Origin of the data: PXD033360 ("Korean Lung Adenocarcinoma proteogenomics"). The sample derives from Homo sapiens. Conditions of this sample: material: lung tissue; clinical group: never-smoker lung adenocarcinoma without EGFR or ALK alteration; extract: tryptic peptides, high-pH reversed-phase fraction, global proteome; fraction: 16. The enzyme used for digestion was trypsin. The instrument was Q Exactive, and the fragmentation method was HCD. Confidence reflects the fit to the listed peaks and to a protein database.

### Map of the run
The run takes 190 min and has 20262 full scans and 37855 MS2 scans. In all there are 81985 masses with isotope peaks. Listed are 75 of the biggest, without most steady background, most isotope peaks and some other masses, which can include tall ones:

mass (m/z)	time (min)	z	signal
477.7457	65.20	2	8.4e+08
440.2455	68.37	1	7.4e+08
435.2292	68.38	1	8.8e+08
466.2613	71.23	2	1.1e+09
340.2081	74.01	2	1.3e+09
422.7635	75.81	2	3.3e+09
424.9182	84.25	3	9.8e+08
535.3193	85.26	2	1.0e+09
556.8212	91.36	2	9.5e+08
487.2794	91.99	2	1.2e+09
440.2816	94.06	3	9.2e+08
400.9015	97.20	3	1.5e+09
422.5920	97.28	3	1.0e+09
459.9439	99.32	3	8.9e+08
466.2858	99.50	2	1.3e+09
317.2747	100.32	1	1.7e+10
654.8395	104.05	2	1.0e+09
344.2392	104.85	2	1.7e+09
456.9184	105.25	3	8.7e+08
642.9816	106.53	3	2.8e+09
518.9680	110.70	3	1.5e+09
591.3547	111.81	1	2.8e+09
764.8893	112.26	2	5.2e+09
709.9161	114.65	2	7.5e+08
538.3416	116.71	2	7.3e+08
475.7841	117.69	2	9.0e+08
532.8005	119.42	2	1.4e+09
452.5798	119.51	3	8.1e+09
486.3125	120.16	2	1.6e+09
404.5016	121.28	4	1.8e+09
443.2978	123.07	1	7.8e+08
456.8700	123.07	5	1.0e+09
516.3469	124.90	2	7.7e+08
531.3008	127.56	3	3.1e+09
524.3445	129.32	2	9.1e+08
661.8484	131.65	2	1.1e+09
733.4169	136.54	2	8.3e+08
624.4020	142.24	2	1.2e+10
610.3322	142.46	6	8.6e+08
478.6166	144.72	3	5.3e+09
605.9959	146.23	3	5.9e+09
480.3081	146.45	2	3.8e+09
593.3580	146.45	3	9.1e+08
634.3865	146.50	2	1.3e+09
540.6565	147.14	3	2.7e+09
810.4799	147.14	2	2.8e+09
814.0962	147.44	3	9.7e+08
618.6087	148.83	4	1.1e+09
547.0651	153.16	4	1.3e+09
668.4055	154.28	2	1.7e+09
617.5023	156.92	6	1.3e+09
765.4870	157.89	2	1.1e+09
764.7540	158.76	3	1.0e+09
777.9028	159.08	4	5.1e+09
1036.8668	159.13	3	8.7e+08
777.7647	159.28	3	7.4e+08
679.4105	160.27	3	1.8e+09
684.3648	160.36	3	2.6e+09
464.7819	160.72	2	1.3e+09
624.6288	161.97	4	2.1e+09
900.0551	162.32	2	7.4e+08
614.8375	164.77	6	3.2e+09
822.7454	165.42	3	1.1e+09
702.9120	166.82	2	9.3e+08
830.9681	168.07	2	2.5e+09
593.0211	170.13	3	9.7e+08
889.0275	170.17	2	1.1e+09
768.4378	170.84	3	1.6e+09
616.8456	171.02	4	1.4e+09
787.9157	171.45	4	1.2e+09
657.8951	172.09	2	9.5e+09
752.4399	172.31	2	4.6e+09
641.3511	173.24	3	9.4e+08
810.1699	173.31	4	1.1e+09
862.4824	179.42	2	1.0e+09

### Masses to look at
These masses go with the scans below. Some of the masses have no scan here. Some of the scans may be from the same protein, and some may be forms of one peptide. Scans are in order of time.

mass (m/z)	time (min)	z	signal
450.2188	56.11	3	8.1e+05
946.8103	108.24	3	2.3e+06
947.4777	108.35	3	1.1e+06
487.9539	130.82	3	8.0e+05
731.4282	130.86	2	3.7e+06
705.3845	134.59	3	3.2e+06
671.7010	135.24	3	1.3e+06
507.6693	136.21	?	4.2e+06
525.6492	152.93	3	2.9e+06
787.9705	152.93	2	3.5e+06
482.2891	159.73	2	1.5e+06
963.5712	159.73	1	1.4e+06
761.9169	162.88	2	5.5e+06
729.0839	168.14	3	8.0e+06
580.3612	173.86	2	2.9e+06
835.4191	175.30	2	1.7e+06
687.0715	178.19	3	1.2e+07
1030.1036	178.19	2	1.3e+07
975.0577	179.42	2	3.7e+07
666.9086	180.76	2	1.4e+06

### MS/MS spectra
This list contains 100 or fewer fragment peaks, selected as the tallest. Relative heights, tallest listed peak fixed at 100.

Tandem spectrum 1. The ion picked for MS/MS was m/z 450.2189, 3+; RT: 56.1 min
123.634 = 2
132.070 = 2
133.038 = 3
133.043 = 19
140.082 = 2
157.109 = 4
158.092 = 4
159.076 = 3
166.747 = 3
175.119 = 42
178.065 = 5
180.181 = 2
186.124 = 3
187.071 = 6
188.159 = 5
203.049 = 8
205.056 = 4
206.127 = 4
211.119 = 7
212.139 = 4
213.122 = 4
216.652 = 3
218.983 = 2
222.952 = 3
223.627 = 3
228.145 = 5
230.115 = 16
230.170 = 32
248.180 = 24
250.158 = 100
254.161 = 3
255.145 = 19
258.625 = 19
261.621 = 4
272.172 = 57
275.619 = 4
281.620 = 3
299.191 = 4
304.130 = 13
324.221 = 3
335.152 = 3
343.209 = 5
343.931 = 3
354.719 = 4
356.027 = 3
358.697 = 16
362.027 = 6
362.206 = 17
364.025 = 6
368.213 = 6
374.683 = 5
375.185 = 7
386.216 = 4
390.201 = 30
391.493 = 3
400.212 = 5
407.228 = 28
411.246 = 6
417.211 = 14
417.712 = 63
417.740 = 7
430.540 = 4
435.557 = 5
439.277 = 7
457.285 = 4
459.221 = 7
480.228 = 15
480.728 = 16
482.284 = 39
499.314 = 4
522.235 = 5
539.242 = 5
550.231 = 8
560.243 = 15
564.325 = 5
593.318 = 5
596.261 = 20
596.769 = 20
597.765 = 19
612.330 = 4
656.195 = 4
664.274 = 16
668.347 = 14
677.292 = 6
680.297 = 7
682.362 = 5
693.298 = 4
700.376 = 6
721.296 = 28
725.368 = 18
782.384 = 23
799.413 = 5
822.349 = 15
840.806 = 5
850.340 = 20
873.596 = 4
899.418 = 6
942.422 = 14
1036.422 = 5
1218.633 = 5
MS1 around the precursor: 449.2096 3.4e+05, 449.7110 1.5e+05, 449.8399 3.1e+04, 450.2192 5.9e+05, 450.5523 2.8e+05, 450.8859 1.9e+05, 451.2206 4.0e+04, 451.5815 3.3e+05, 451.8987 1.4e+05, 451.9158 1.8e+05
Match: [TMT6plex]-C[Carbamidomethyl]C[Carbamidomethyl]GGGEARPR, probability 0.99
Marked peaks: {"250.158": "y4^2", "272.172": "y2", "175.119": "y1", "482.284": "y4-NH3", "230.170": "intact tag", "390.201": "b1", "721.296": "b5", "782.384": "y8-NH3", "850.340": "b6", "133.043": "immonium C(cam)", "255.145": "y2-NH3", "725.368": "y7-NH3", "362.206": "a1", "664.274": "b4", "480.728": "y9^2 13C", "480.228": "y9^2", "822.349": "a6", "668.347": "y6-NH3", "942.422": "y9-NH3", "550.231": "b2", "411.246": "y3-NH3", "187.071": "internal-GE", "799.413": "y8", "228.145": "internal-AR", "522.235": "a2", "539.242": "b8^2", "400.212": "y8^2", "693.298": "a5", "158.092": "y1-NH3", "499.314": "y4", "206.127": "y3-NH3^2", "157.109": "y1-H2O", "159.076": "internal-GE-CO", "254.161": "y2-H2O"}

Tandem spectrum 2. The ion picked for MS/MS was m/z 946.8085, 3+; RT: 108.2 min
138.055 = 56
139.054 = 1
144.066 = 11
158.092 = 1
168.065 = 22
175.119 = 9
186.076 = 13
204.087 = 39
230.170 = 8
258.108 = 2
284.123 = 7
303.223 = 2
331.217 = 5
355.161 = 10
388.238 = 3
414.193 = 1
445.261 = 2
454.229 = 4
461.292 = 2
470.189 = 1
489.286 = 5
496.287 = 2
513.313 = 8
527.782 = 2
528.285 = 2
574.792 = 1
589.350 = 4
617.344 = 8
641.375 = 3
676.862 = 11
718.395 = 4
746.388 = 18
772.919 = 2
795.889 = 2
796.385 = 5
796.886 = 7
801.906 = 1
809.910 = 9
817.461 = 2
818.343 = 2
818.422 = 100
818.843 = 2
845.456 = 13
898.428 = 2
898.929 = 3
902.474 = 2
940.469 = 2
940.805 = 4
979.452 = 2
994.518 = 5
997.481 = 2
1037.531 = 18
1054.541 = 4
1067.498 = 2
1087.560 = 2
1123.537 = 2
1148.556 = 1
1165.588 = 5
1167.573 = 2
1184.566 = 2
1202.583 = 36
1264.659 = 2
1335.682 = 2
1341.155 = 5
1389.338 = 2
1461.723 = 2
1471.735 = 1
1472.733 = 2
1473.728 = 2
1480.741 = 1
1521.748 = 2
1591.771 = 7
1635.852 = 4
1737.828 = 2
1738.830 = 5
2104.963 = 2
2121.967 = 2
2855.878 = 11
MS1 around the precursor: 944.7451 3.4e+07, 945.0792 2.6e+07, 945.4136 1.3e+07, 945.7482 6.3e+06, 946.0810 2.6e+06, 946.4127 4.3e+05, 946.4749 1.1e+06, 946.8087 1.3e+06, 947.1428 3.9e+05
Match: [TMT6plex]-TGTQEVGGQDPGEAVQPC[Carbamidomethyl]RQPLGAR at M+1, probability 0.99
Marked peaks: {"818.422": "y15^2", "1202.583": "b10", "1037.531": "y9-NH3", "746.388": "b5", "845.456": "b6", "676.862": "y12^2", "355.161": "internal-PGEA", "809.910": "y15-NH3^2", "175.119": "y1", "230.170": "intact tag", "617.344": "b4", "513.313": "y5", "284.123": "internal-PGE", "331.217": "b1", "489.286": "b3", "1165.588": "y10-NH3", "718.395": "a5", "940.805": "precursor-NH3^3", "589.350": "a4", "454.229": "internal-PGEAV", "388.238": "b2", "641.375": "y6", "528.285": "y9^2 13C", "1184.566": "b10-H2O", "303.223": "a1", "258.108": "internal-QE", "461.292": "a3", "817.461": "a6", "940.469": "precursor-H2O^3", "527.782": "y9^2", "1087.560": "b9", "1521.748": "y14-NH3", "1264.659": "y11-NH3", "902.474": "b7", "496.287": "y5-NH3", "1335.682": "y12-NH3", "158.092": "y1-NH3", "414.193": "internal-PC[Carbamidomethyl]R"}

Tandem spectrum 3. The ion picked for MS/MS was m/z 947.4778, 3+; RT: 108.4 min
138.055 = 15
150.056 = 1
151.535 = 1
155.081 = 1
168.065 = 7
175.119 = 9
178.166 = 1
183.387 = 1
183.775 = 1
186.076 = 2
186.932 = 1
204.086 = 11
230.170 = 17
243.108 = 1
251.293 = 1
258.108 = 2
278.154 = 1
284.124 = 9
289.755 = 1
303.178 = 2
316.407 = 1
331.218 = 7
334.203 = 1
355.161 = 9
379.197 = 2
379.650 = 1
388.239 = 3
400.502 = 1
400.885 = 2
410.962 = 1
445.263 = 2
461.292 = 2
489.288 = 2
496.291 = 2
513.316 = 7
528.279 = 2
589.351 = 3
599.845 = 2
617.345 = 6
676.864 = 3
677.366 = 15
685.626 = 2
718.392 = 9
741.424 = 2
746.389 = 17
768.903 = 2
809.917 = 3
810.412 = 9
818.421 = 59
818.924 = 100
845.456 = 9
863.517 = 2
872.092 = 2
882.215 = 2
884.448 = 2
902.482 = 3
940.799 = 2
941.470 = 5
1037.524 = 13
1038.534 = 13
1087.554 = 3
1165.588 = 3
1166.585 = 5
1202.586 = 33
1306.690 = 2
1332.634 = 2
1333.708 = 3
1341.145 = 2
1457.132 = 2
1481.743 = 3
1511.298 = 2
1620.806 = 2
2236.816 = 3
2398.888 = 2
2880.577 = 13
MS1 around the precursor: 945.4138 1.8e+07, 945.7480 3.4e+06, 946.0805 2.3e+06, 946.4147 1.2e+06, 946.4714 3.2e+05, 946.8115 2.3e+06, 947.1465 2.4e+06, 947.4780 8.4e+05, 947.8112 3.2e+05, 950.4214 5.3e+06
Match: [TMT6plex]-TGTQEVGGQDPGEAVQPC[Carbamidomethyl]RQPLGAR at M+3, probability 0.98
Marked peaks: {"818.924": "y15^2 13C", "818.421": "y15^2", "1202.586": "b10", "230.170": "intact tag", "746.389": "b5", "677.366": "y12^2 13C", "1038.534": "y9-NH3 13C", "1037.524": "y9-NH3", "175.119": "y1", "810.412": "y15-NH3^2 13C", "718.392": "a5", "845.456": "b6", "355.161": "internal-PGEA", "284.124": "internal-PGE", "513.316": "y5", "331.218": "b1", "617.345": "b4", "1166.585": "y10-NH3 13C", "676.864": "y12^2", "1165.588": "y10-NH3", "902.482": "b7", "1087.554": "b9", "809.917": "y15-NH3^2", "388.239": "b2", "589.351": "a4", "461.292": "a3", "303.178": "y3", "258.108": "internal-GEA", "940.799": "precursor-NH3^3", "489.288": "b3", "496.291": "y5-NH3", "243.108": "internal-GGQ"}

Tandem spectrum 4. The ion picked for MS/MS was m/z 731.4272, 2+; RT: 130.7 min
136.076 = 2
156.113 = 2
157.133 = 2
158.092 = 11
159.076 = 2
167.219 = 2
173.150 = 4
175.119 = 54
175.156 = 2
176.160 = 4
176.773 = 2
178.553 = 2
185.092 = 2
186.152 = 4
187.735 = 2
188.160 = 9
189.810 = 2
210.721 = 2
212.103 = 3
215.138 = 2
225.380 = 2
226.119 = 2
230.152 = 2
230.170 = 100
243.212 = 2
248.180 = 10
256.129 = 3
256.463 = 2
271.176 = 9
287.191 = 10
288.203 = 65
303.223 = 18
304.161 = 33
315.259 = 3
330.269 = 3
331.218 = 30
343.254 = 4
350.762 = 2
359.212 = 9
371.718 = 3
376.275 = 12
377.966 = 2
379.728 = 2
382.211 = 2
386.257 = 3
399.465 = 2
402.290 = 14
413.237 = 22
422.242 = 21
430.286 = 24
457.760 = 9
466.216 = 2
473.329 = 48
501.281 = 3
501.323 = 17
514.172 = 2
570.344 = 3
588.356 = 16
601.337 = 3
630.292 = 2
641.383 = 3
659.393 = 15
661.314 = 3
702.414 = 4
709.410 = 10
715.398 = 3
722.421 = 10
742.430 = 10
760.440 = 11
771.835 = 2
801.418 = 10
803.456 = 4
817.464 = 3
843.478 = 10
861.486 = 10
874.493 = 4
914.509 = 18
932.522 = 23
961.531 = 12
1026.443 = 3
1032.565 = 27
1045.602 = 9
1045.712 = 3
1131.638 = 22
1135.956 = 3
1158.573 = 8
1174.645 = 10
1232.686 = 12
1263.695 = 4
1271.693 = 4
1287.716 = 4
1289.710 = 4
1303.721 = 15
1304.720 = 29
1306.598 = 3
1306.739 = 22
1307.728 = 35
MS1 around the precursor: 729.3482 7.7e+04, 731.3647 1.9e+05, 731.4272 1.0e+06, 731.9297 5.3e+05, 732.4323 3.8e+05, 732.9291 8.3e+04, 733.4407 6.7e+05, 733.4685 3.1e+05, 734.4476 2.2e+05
Match: [TMT6plex]-TVASATTAIEIR, probability 0.99
Marked peaks: {"230.170": "intact tag", "288.203": "y2", "175.119": "y1", "473.329": "a3", "331.218": "b1", "1032.565": "y10", "430.286": "b2", "932.522": "b8", "1131.638": "y11", "914.509": "b8-H2O", "303.223": "a1", "501.323": "b3", "588.356": "b4", "659.393": "b5", "402.290": "a2", "961.531": "y9", "158.092": "y1-NH3", "760.440": "b6", "1174.645": "b10", "742.430": "b6-H2O", "843.478": "b7-H2O", "861.486": "b7", "722.421": "precursor-H2O^2", "1045.602": "b9", "271.176": "y2-NH3", "702.414": "y6", "874.493": "y8", "803.456": "y7", "641.383": "b5-H2O", "570.344": "b4-H2O", "159.076": "internal-AS"}

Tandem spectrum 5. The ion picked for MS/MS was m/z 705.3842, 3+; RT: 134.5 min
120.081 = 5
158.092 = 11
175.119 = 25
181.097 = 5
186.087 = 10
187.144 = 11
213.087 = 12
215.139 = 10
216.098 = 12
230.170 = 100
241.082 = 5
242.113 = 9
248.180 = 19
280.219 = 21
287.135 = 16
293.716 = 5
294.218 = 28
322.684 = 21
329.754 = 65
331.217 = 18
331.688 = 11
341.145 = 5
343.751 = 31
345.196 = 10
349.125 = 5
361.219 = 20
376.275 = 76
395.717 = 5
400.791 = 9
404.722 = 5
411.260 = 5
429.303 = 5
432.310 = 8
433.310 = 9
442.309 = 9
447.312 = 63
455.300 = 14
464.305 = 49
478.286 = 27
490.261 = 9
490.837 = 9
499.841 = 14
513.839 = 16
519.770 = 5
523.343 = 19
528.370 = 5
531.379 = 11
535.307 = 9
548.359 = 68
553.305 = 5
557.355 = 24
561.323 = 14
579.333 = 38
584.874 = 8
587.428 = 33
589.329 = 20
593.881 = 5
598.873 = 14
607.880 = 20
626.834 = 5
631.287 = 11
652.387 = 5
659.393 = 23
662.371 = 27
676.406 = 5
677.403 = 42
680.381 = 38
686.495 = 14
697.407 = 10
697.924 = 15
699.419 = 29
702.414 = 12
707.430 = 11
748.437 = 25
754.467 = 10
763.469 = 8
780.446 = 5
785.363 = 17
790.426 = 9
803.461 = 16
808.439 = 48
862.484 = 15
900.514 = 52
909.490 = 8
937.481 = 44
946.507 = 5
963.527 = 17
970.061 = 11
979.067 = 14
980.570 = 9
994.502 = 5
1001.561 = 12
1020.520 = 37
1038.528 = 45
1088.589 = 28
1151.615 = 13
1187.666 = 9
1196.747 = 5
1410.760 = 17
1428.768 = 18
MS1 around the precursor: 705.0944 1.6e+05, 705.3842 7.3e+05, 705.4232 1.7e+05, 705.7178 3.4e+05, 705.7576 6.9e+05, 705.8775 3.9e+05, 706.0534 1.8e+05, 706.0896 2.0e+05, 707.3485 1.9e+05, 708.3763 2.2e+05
Match: [TMT6plex]-TFTTQETITNAETAK[TMT6plex], probability 0.99
Marked peaks: {"230.170": "intact tag", "376.275": "y1", "548.359": "y3", "447.312": "y2", "808.439": "b5", "1038.528": "b7", "937.481": "b6", "677.403": "y4", "680.381": "b4", "579.333": "b3", "1020.520": "b7-H2O", "662.371": "b4-H2O", "478.286": "b2", "748.437": "y5", "659.393": "y4-H2O", "589.329": "y9^2", "331.217": "b1", "963.527": "y7", "287.135": "internal-TNA", "862.484": "y6", "561.323": "b3-H2O", "1151.615": "b8", "790.426": "b5-H2O", "909.490": "a6", "652.387": "a4", "429.303": "y2-H2O", "120.081": "immonium F", "946.507": "y7-NH3", "780.446": "a5"}

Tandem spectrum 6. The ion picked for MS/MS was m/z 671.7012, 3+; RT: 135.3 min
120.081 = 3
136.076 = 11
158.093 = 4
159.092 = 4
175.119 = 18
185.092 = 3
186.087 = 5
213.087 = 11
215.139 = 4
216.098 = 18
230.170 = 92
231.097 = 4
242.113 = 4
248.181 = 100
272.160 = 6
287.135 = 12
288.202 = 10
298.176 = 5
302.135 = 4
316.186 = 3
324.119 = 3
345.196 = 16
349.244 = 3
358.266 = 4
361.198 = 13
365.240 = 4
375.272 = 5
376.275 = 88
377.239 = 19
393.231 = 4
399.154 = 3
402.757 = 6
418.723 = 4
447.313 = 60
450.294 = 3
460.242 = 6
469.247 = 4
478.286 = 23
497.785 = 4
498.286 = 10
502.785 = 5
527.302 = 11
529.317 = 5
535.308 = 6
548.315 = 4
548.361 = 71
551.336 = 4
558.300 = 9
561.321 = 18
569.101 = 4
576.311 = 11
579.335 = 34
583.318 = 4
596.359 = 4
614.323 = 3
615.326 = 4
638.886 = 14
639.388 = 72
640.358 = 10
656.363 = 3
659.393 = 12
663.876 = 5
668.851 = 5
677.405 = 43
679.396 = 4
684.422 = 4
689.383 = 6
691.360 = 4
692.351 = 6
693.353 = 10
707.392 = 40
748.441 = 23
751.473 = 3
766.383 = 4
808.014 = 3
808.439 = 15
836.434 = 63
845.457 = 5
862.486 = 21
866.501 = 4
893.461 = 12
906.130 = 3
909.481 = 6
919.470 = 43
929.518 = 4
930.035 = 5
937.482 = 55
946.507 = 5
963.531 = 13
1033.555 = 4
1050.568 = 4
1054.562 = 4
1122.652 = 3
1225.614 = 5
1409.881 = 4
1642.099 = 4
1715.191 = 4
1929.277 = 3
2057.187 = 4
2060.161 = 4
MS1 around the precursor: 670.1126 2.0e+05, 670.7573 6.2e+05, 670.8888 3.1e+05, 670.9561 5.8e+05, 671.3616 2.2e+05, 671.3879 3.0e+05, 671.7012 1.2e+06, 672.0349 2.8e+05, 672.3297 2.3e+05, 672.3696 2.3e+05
Compared with scan 5, this peptide measures about 101.05 Da lighter. Shared peaks include scan 5's y1, y2, y3, y4, y5, y6 and y7. Shifted by that mass: scan 5's b2 to 377.239 (b1 here), b3 to 478.286 (b2 here), b4 to 579.335 (b3 here), b5 to 707.392 (b4 here), b6 to 836.434 (b5 here).
Match: [TMT6plex]-FTTQETITNAETAK[TMT6plex], probability 0.99
Marked peaks: {"230.170": "intact tag", "376.275": "y1", "548.361": "y3", "836.434": "b5", "447.313": "y2", "937.482": "b6", "677.405": "y4", "919.470": "b6-H2O", "707.392": "b4", "579.335": "b3", "478.286": "b2", "748.441": "y5", "862.486": "y6", "377.239": "b1", "561.321": "b3-H2O", "216.098": "internal-TN", "808.439": "a5", "963.531": "y7", "659.393": "y4-H2O", "287.135": "internal-TNA", "213.087": "internal-ET-H2O", "689.383": "b4-H2O", "946.507": "y7-NH3", "845.457": "y6-NH3", "186.087": "internal-NA", "298.176": "internal-TIT-H2O", "158.093": "internal-NA-CO", "215.139": "internal-TI", "679.396": "a4", "1050.568": "b7", "551.336": "a3", "231.097": "internal-ET", "358.266": "y1-H2O", "302.135": "internal-AET", "316.186": "internal-TIT", "349.244": "a1", "120.081": "immonium F", "450.294": "a2"}

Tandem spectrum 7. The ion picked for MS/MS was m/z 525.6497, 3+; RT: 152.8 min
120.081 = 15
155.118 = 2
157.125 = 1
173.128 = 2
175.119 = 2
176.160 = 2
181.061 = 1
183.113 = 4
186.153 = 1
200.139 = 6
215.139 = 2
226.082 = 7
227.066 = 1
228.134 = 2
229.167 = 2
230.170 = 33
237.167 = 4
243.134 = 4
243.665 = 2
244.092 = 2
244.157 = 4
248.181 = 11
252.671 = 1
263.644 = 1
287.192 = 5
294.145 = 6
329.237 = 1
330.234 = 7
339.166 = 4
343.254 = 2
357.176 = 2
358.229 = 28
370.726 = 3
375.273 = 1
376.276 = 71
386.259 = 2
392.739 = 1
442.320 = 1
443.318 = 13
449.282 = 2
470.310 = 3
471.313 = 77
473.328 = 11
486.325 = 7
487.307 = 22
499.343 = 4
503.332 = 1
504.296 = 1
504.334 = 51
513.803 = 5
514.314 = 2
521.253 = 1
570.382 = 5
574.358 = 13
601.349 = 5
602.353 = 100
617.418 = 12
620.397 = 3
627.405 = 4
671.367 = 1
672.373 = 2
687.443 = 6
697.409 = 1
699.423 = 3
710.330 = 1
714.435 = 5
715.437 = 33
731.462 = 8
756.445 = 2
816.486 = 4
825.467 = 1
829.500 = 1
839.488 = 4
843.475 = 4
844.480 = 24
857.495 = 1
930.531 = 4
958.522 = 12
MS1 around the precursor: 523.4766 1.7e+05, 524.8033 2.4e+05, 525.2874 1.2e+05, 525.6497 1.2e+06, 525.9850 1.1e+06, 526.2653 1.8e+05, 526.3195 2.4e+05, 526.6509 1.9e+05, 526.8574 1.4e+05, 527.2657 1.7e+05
Match: [TMT6plex]-GALMLENLQK[TMT6plex], probability 0.99
Marked peaks: {"602.353": "b4", "471.313": "b3", "376.276": "y1", "504.334": "y2", "230.170": "intact tag", "715.437": "b5", "358.229": "b2", "844.480": "b6", "487.307": "y2-NH3", "443.318": "a3", "574.358": "a4", "958.522": "b7", "617.418": "y3", "731.462": "y4", "226.082": "internal-EN-H2O", "486.325": "y2-H2O", "330.234": "a2", "200.139": "internal-NL-CO", "687.443": "a5", "287.192": "b1", "714.435": "y4-NH3", "244.157": "y2-NH3^2", "243.134": "internal-LE", "843.475": "y5-NH3", "339.166": "internal-LEN-H2O", "930.531": "a7", "816.486": "a6", "357.176": "internal-LEN", "215.139": "internal-LE-CO", "244.092": "internal-EN", "228.134": "internal-NL", "252.671": "y2^2"}

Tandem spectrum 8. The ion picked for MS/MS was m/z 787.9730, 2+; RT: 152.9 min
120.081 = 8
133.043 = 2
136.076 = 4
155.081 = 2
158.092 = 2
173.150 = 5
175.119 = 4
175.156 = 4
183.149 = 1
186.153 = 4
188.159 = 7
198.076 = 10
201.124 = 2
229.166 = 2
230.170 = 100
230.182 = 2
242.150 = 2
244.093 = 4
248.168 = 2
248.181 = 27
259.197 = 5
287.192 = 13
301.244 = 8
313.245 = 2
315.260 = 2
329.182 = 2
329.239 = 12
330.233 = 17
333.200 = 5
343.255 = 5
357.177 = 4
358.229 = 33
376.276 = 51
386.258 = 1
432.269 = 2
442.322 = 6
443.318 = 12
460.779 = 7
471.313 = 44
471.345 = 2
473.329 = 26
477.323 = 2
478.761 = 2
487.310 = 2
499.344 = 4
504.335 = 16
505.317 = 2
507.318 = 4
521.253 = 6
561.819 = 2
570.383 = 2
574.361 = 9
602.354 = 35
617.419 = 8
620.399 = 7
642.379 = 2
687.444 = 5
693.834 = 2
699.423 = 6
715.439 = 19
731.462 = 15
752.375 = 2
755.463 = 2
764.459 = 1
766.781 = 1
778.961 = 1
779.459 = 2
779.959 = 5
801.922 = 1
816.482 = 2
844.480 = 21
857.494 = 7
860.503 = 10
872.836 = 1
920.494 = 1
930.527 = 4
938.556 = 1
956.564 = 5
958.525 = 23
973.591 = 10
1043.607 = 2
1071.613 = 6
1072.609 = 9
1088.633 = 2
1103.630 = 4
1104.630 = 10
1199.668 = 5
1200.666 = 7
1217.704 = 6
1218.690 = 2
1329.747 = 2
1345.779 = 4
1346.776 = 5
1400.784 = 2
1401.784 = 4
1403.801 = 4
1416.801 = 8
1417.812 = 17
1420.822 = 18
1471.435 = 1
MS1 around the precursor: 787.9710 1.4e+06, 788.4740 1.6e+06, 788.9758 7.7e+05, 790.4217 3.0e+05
Same neutral mass as scan 7, at another charge and at about the same time. Recurring here: scan 7's b4, b5, b6, b7, y1, y2, y3 and y4.
Match: [TMT6plex]-GALMLENLQK[TMT6plex], probability 0.99
Marked peaks: {"230.170": "intact tag", "376.276": "y1", "471.313": "b3", "602.354": "b4", "358.229": "b2", "958.525": "b7", "844.480": "b6", "715.439": "b5", "330.233": "a2", "504.335": "y2", "731.462": "y4", "287.192": "b1", "443.318": "a3", "973.591": "y6", "1104.630": "y7", "860.503": "y5", "574.361": "a4", "617.419": "y3", "1200.666": "b9 13C", "1071.613": "b8", "1217.704": "y8", "259.197": "a1", "1199.668": "b9", "687.444": "a5", "956.564": "y6-NH3", "930.527": "a7", "244.093": "internal-EN", "357.177": "internal-LEN", "1043.607": "a8", "779.459": "precursor-NH3^2", "242.150": "internal-LQ", "816.482": "a6", "487.310": "y2-NH3", "778.961": "precursor-H2O^2"}

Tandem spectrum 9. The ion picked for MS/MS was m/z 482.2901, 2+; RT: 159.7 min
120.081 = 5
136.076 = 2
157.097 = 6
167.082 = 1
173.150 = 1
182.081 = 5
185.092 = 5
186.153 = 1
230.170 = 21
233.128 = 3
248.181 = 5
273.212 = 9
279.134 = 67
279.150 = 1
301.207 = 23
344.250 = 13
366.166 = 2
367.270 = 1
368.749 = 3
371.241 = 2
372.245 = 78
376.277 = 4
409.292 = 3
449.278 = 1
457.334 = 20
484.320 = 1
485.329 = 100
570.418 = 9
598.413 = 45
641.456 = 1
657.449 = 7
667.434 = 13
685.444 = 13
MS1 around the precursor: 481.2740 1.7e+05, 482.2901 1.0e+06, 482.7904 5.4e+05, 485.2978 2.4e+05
Match: [TMT6plex]-AAILSM[Oxidation]L, probability 0.95
Marked peaks: {"485.329": "b3", "372.245": "b2", "279.134": "y2", "598.413": "b4", "301.207": "b1", "230.170": "intact tag", "457.334": "a3", "344.250": "a2", "667.434": "b5-H2O", "685.444": "b5", "273.212": "a1", "570.418": "a4", "657.449": "a5", "366.166": "y3"}

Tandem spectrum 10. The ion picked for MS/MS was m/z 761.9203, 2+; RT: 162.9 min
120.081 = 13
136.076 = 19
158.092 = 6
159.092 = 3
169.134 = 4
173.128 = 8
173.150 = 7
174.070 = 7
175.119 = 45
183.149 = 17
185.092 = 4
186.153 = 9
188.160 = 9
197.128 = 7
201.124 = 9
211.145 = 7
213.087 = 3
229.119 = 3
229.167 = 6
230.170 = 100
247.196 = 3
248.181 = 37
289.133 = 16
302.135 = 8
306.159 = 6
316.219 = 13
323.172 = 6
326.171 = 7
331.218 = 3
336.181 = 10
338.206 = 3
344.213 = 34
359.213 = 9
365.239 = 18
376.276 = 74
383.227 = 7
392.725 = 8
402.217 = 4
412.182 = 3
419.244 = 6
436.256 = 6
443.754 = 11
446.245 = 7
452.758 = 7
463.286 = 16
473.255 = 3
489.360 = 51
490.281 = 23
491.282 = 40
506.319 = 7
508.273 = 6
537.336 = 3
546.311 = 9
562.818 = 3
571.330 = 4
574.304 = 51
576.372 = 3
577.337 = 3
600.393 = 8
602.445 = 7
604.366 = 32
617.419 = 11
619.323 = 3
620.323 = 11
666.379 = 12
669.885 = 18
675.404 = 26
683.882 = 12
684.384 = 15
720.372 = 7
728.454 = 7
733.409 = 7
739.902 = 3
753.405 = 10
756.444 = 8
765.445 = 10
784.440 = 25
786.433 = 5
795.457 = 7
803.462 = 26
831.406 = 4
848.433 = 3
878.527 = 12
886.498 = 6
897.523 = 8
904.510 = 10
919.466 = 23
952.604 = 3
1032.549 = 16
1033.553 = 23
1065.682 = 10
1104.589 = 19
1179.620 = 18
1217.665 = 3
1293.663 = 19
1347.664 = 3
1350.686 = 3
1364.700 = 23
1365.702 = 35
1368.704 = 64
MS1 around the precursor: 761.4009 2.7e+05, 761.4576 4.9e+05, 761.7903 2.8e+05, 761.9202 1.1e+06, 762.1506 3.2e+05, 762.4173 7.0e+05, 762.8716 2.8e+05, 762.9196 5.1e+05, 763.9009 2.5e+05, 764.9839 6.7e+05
Match: [TMT6plex]-NFLAQTEALMR, probability 0.90
Marked peaks: {"230.170": "intact tag", "175.119": "y1", "491.282": "b2", "344.213": "b1", "604.366": "b3", "675.404": "b4", "803.462": "b5", "919.466": "y8", "490.281": "y4", "1033.553": "b7", "1104.589": "b8", "1179.620": "y10", "1032.549": "y9", "289.133": "y2-NH3", "463.286": "a2", "316.219": "a1", "120.081": "immonium F", "753.405": "precursor-NH3^2", "904.510": "b6", "302.135": "internal-TEA", "720.372": "y6", "158.092": "y1-NH3", "419.244": "y3", "306.159": "y2", "886.498": "b6-H2O", "786.433": "b5-NH3", "402.217": "y3-NH3", "831.406": "y7-NH3", "576.372": "a3", "619.323": "y5", "848.433": "y7", "1217.665": "b9", "473.255": "y4-NH3"}

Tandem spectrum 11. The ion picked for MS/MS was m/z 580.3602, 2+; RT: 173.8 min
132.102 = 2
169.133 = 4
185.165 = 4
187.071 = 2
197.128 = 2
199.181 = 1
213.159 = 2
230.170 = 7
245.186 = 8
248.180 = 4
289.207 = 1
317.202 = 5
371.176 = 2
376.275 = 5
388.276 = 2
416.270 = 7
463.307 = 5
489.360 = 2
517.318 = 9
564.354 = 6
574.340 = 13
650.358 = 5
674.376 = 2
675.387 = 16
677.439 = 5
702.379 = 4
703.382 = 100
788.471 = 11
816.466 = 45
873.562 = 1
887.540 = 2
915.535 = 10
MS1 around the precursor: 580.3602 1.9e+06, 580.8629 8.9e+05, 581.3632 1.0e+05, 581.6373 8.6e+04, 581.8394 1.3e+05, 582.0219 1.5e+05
Match: [TMT6plex]-SVTGEIVLI, probability 0.99
Marked peaks: {"703.382": "b5", "816.466": "b6", "675.387": "a5", "574.340": "b4", "788.471": "a6", "915.535": "b7", "517.318": "b3", "245.186": "y2", "416.270": "b2", "230.170": "intact tag", "317.202": "b1", "185.165": "internal-IV-CO", "213.159": "internal-IV", "388.276": "a2", "132.102": "y1", "187.071": "internal-GE", "887.540": "a7", "289.207": "a1"}

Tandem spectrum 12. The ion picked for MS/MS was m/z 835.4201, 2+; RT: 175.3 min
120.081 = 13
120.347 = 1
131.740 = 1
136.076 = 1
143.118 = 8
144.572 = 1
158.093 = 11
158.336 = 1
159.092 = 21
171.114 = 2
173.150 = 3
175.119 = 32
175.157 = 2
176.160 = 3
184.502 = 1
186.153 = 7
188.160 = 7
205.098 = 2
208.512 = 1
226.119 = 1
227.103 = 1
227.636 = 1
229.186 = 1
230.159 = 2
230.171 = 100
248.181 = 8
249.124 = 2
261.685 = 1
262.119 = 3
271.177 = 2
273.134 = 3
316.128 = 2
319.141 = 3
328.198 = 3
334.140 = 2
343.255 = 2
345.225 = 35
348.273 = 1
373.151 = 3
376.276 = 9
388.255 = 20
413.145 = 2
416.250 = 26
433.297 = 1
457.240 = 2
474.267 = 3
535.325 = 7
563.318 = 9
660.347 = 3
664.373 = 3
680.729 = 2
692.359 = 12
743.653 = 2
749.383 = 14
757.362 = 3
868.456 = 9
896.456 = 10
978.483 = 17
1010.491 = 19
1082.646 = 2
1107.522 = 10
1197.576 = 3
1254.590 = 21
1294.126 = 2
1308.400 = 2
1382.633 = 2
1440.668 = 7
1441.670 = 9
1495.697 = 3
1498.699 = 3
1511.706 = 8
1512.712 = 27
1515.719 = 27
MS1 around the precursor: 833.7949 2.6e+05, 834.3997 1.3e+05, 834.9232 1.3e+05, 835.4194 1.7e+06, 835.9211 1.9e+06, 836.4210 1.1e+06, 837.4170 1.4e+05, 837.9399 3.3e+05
Match: [TMT6plex]-WFEGFNWEGLR, probability 0.99
Marked peaks: {"230.171": "intact tag", "345.225": "y3", "175.119": "y1", "416.250": "b1", "159.092": "immonium W", "1254.590": "y10", "388.255": "a1", "1010.491": "b6", "978.483": "y8", "749.383": "b4", "120.081": "immonium F", "692.359": "b3", "158.093": "y1-NH3", "1107.522": "y9", "896.456": "b5", "868.456": "a5", "563.318": "b2", "143.118": "internal-GL-CO", "535.325": "a2", "474.267": "y4", "660.347": "y5", "373.151": "internal-WEG", "328.198": "y3-NH3", "262.119": "internal-FN", "757.362": "y6-NH3", "319.141": "internal-GFN", "1382.633": "b9", "316.128": "internal-WE", "171.114": "internal-GL", "205.098": "internal-GF", "334.140": "internal-FEG", "271.177": "y2-NH3", "457.240": "y4-NH3"}

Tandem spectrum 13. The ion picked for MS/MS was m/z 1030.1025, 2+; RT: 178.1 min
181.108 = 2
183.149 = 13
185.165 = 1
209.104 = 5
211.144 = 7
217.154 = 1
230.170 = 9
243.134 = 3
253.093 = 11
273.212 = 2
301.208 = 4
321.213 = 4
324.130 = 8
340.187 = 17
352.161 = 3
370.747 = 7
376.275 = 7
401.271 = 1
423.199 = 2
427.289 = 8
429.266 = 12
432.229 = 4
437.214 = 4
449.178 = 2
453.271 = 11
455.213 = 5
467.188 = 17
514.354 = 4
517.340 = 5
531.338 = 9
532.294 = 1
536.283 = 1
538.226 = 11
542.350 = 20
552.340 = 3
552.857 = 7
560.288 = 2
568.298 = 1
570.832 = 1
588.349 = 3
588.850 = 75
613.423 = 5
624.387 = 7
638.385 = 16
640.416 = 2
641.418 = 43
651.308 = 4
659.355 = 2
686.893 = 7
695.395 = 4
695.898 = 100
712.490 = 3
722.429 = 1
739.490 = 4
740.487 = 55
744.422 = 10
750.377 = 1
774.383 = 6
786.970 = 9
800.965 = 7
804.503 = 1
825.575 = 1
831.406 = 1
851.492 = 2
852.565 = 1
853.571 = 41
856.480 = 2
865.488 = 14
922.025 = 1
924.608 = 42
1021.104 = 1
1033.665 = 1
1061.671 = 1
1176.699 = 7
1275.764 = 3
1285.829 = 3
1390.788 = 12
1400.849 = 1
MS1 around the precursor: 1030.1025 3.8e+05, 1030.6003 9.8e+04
Match: [TMT6plex]-AQLVVIAHDVDPIELVV, probability 0.99
Marked peaks: {"695.898": "b11^2", "588.850": "b9^2", "740.487": "b5", "641.418": "b4", "924.608": "b7", "853.571": "b6", "542.350": "b3", "467.188": "internal-HDVD", "340.187": "internal-PIE", "638.385": "b10^2", "865.488": "b14^2", "183.149": "internal-PI-CO", "1390.788": "b11", "429.266": "b2", "253.093": "internal-HD", "453.271": "internal-PIEL", "744.422": "b12^2", "531.338": "b8^2", "230.170": "intact tag", "324.130": "internal-AHD", "800.965": "b13^2", "686.893": "b11-H2O^2", "624.387": "b4-NH3", "211.144": "internal-PI", "1176.699": "b9", "613.423": "a4", "455.213": "internal-DPIE", "209.104": "internal-AH", "514.354": "a3", "301.208": "b1", "437.214": "internal-IAHD", "712.490": "a5", "243.134": "internal-IE", "352.161": "internal-HDV", "552.340": "internal-PIELV", "1275.764": "b10", "423.199": "internal-AHDV", "273.212": "a1", "856.480": "b14-H2O^2", "181.108": "internal-AH-CO", "825.575": "a6", "568.298": "y10^2", "1061.671": "b8", "1033.665": "a8", "1021.104": "precursor-H2O^2", "922.025": "b15^2", "217.154": "y2", "401.271": "a2"}

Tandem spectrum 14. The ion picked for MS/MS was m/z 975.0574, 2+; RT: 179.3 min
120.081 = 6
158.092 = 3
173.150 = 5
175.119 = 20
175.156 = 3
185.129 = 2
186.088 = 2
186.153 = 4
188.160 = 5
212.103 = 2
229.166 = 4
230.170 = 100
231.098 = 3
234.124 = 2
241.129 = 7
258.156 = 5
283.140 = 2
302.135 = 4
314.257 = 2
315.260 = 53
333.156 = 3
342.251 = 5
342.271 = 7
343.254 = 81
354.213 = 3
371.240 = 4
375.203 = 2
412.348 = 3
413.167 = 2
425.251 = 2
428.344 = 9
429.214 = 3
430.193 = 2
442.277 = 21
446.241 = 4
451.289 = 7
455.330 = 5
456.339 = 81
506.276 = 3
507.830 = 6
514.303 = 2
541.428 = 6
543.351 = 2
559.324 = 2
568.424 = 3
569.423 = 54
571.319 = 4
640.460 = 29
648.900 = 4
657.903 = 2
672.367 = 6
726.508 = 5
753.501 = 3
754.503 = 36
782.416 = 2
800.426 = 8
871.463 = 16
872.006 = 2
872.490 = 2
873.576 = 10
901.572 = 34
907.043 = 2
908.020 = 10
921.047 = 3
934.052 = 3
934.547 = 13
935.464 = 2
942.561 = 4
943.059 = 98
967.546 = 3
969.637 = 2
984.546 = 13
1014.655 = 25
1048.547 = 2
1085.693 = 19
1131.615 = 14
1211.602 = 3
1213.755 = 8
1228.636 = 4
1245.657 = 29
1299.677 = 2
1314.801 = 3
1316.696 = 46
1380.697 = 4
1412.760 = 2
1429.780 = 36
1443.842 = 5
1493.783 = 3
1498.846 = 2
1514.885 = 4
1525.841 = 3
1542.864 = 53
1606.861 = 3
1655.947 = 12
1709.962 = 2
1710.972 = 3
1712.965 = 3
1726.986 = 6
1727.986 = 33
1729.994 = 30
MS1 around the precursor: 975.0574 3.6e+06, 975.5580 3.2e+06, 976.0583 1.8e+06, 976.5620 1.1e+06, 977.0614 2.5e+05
Match: [TMT6plex]-ILLANFLAQTEALM[Oxidation]R, probability 0.99
Marked peaks: {"230.170": "intact tag", "943.059": "precursor-CH4SO^2", "456.339": "b2", "343.254": "b1", "569.423": "b3", "1542.864": "y14-CH4SO", "315.260": "a1", "1316.696": "y12-CH4SO", "1429.780": "y13-CH4SO", "754.503": "b5", "901.572": "b6", "1245.657": "y11-CH4SO", "640.460": "b4", "1014.655": "b7", "442.277": "y4-CH4SO", "175.119": "y1", "1085.693": "b8", "871.463": "y8-CH4SO", "1131.615": "y10-CH4SO", "984.546": "y9-CH4SO", "873.576": "a6", "428.344": "a2", "800.426": "y7-CH4SO", "1213.755": "b9", "541.428": "a3", "672.367": "y6-CH4SO", "120.081": "immonium F", "258.156": "y2-CH4SO", "1443.842": "b11", "726.508": "a5", "302.135": "internal-TEA", "1514.885": "b12", "446.241": "internal-LANF", "1380.697": "y12", "371.240": "y3-CH4SO", "571.319": "y5-CH4SO", "158.092": "y1-NH3", "1314.801": "b10", "506.276": "y4", "1606.861": "y14", "1493.783": "y13", "333.156": "internal-ANF", "935.464": "y8", "430.193": "internal-AQTE", "375.203": "internal-NFL", "1048.547": "y9"}

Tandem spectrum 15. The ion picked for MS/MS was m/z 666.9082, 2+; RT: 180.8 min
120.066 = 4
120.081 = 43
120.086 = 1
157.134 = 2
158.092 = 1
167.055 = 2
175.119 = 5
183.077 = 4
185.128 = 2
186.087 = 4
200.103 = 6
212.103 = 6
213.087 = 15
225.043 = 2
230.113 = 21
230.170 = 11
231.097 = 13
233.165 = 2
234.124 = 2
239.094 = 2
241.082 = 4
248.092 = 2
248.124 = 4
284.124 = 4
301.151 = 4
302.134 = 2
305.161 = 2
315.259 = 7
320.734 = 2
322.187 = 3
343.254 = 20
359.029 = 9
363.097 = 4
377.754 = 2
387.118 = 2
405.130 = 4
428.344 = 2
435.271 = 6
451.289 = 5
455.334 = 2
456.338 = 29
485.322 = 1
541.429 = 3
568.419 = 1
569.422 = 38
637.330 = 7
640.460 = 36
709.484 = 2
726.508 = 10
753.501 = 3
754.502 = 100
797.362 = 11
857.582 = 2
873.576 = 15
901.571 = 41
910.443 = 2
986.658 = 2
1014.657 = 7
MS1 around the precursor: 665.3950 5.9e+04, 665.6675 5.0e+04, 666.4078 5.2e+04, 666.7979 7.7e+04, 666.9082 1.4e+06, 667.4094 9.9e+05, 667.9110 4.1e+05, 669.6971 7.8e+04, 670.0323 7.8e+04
Relative to scan 14, this peptide measures about 616.30 Da lighter. Recurring here: that scan's b1, b2, b3, b4, b5, b6 and b7.
Match: [TMT6plex]-ILLANFLAQT, probability 0.99
Marked peaks: {"754.502": "b5", "120.081": "immonium F", "901.571": "b6", "569.422": "b3", "640.460": "b4", "456.338": "b2", "230.113": "y2-H2O", "343.254": "b1", "873.576": "a6", "231.097": "y2-NH3", "230.170": "intact tag", "726.508": "a5", "1014.657": "b7", "315.259": "a1", "200.103": "internal-AQ", "301.151": "y3-H2O", "186.087": "internal-AN", "248.124": "y2", "120.066": "y1", "541.429": "a3", "157.134": "internal-LA-CO", "428.344": "a2", "302.134": "y3-NH3", "986.658": "a7", "185.128": "internal-LA", "158.092": "internal-AN-CO"}

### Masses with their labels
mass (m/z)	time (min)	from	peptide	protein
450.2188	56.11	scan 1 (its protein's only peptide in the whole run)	[TMT6plex]-C[Carbamidomethyl]C[Carbamidomethyl]GGGEARPR	ATP9A (rests on one peptide)
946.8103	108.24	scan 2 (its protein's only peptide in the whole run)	[TMT6plex]-TGTQEVGGQDPGEAVQPC[Carbamidomethyl]RQPLGAR at M+1	OGFR (rests on one peptide)
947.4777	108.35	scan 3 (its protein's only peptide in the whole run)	[TMT6plex]-TGTQEVGGQDPGEAVQPC[Carbamidomethyl]RQPLGAR at M+3	OGFR (rests on one peptide)
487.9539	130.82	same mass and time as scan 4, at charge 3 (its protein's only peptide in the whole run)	[TMT6plex]-TVASATTAIEIR	REPS1 (rests on one peptide)
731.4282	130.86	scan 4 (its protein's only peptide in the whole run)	[TMT6plex]-TVASATTAIEIR	REPS1 (rests on one peptide)
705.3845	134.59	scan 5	[TMT6plex]-TFTTQETITNAETAK[TMT6plex]	GPI
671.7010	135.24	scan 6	[TMT6plex]-FTTQETITNAETAK[TMT6plex]	GPI
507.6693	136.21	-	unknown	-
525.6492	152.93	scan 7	[TMT6plex]-GALMLENLQK[TMT6plex]	ACIN1
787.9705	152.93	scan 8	[TMT6plex]-GALMLENLQK[TMT6plex]	ACIN1
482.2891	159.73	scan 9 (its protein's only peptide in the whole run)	[TMT6plex]-AAILSM[Oxidation]L	TTC39B (rests on one peptide)
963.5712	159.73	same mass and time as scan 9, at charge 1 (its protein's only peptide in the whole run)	[TMT6plex]-AAILSM[Oxidation]L	TTC39B (rests on one peptide)
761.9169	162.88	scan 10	[TMT6plex]-NFLAQTEALMR	GPI
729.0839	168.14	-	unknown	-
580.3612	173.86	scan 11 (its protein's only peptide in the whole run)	[TMT6plex]-SVTGEIVLI	HSD17B11 (rests on one peptide)
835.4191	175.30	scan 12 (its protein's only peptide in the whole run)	[TMT6plex]-WFEGFNWEGLR	PRKG1 (or a close relative) (rests on one peptide)
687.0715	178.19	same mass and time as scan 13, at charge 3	[TMT6plex]-AQLVVIAHDVDPIELVV	RPL7A
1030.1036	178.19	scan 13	[TMT6plex]-AQLVVIAHDVDPIELVV	RPL7A
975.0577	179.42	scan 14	[TMT6plex]-ILLANFLAQTEALM[Oxidation]R	GPI
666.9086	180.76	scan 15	[TMT6plex]-ILLANFLAQT	GPI

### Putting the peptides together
- Scans 5, 6, 10, 14 and 15: 5 peptides of Glucose-6-phosphate isomerase (GPI, P06744). These scans cover residues 212-226 and 424-438 of its 558 residues.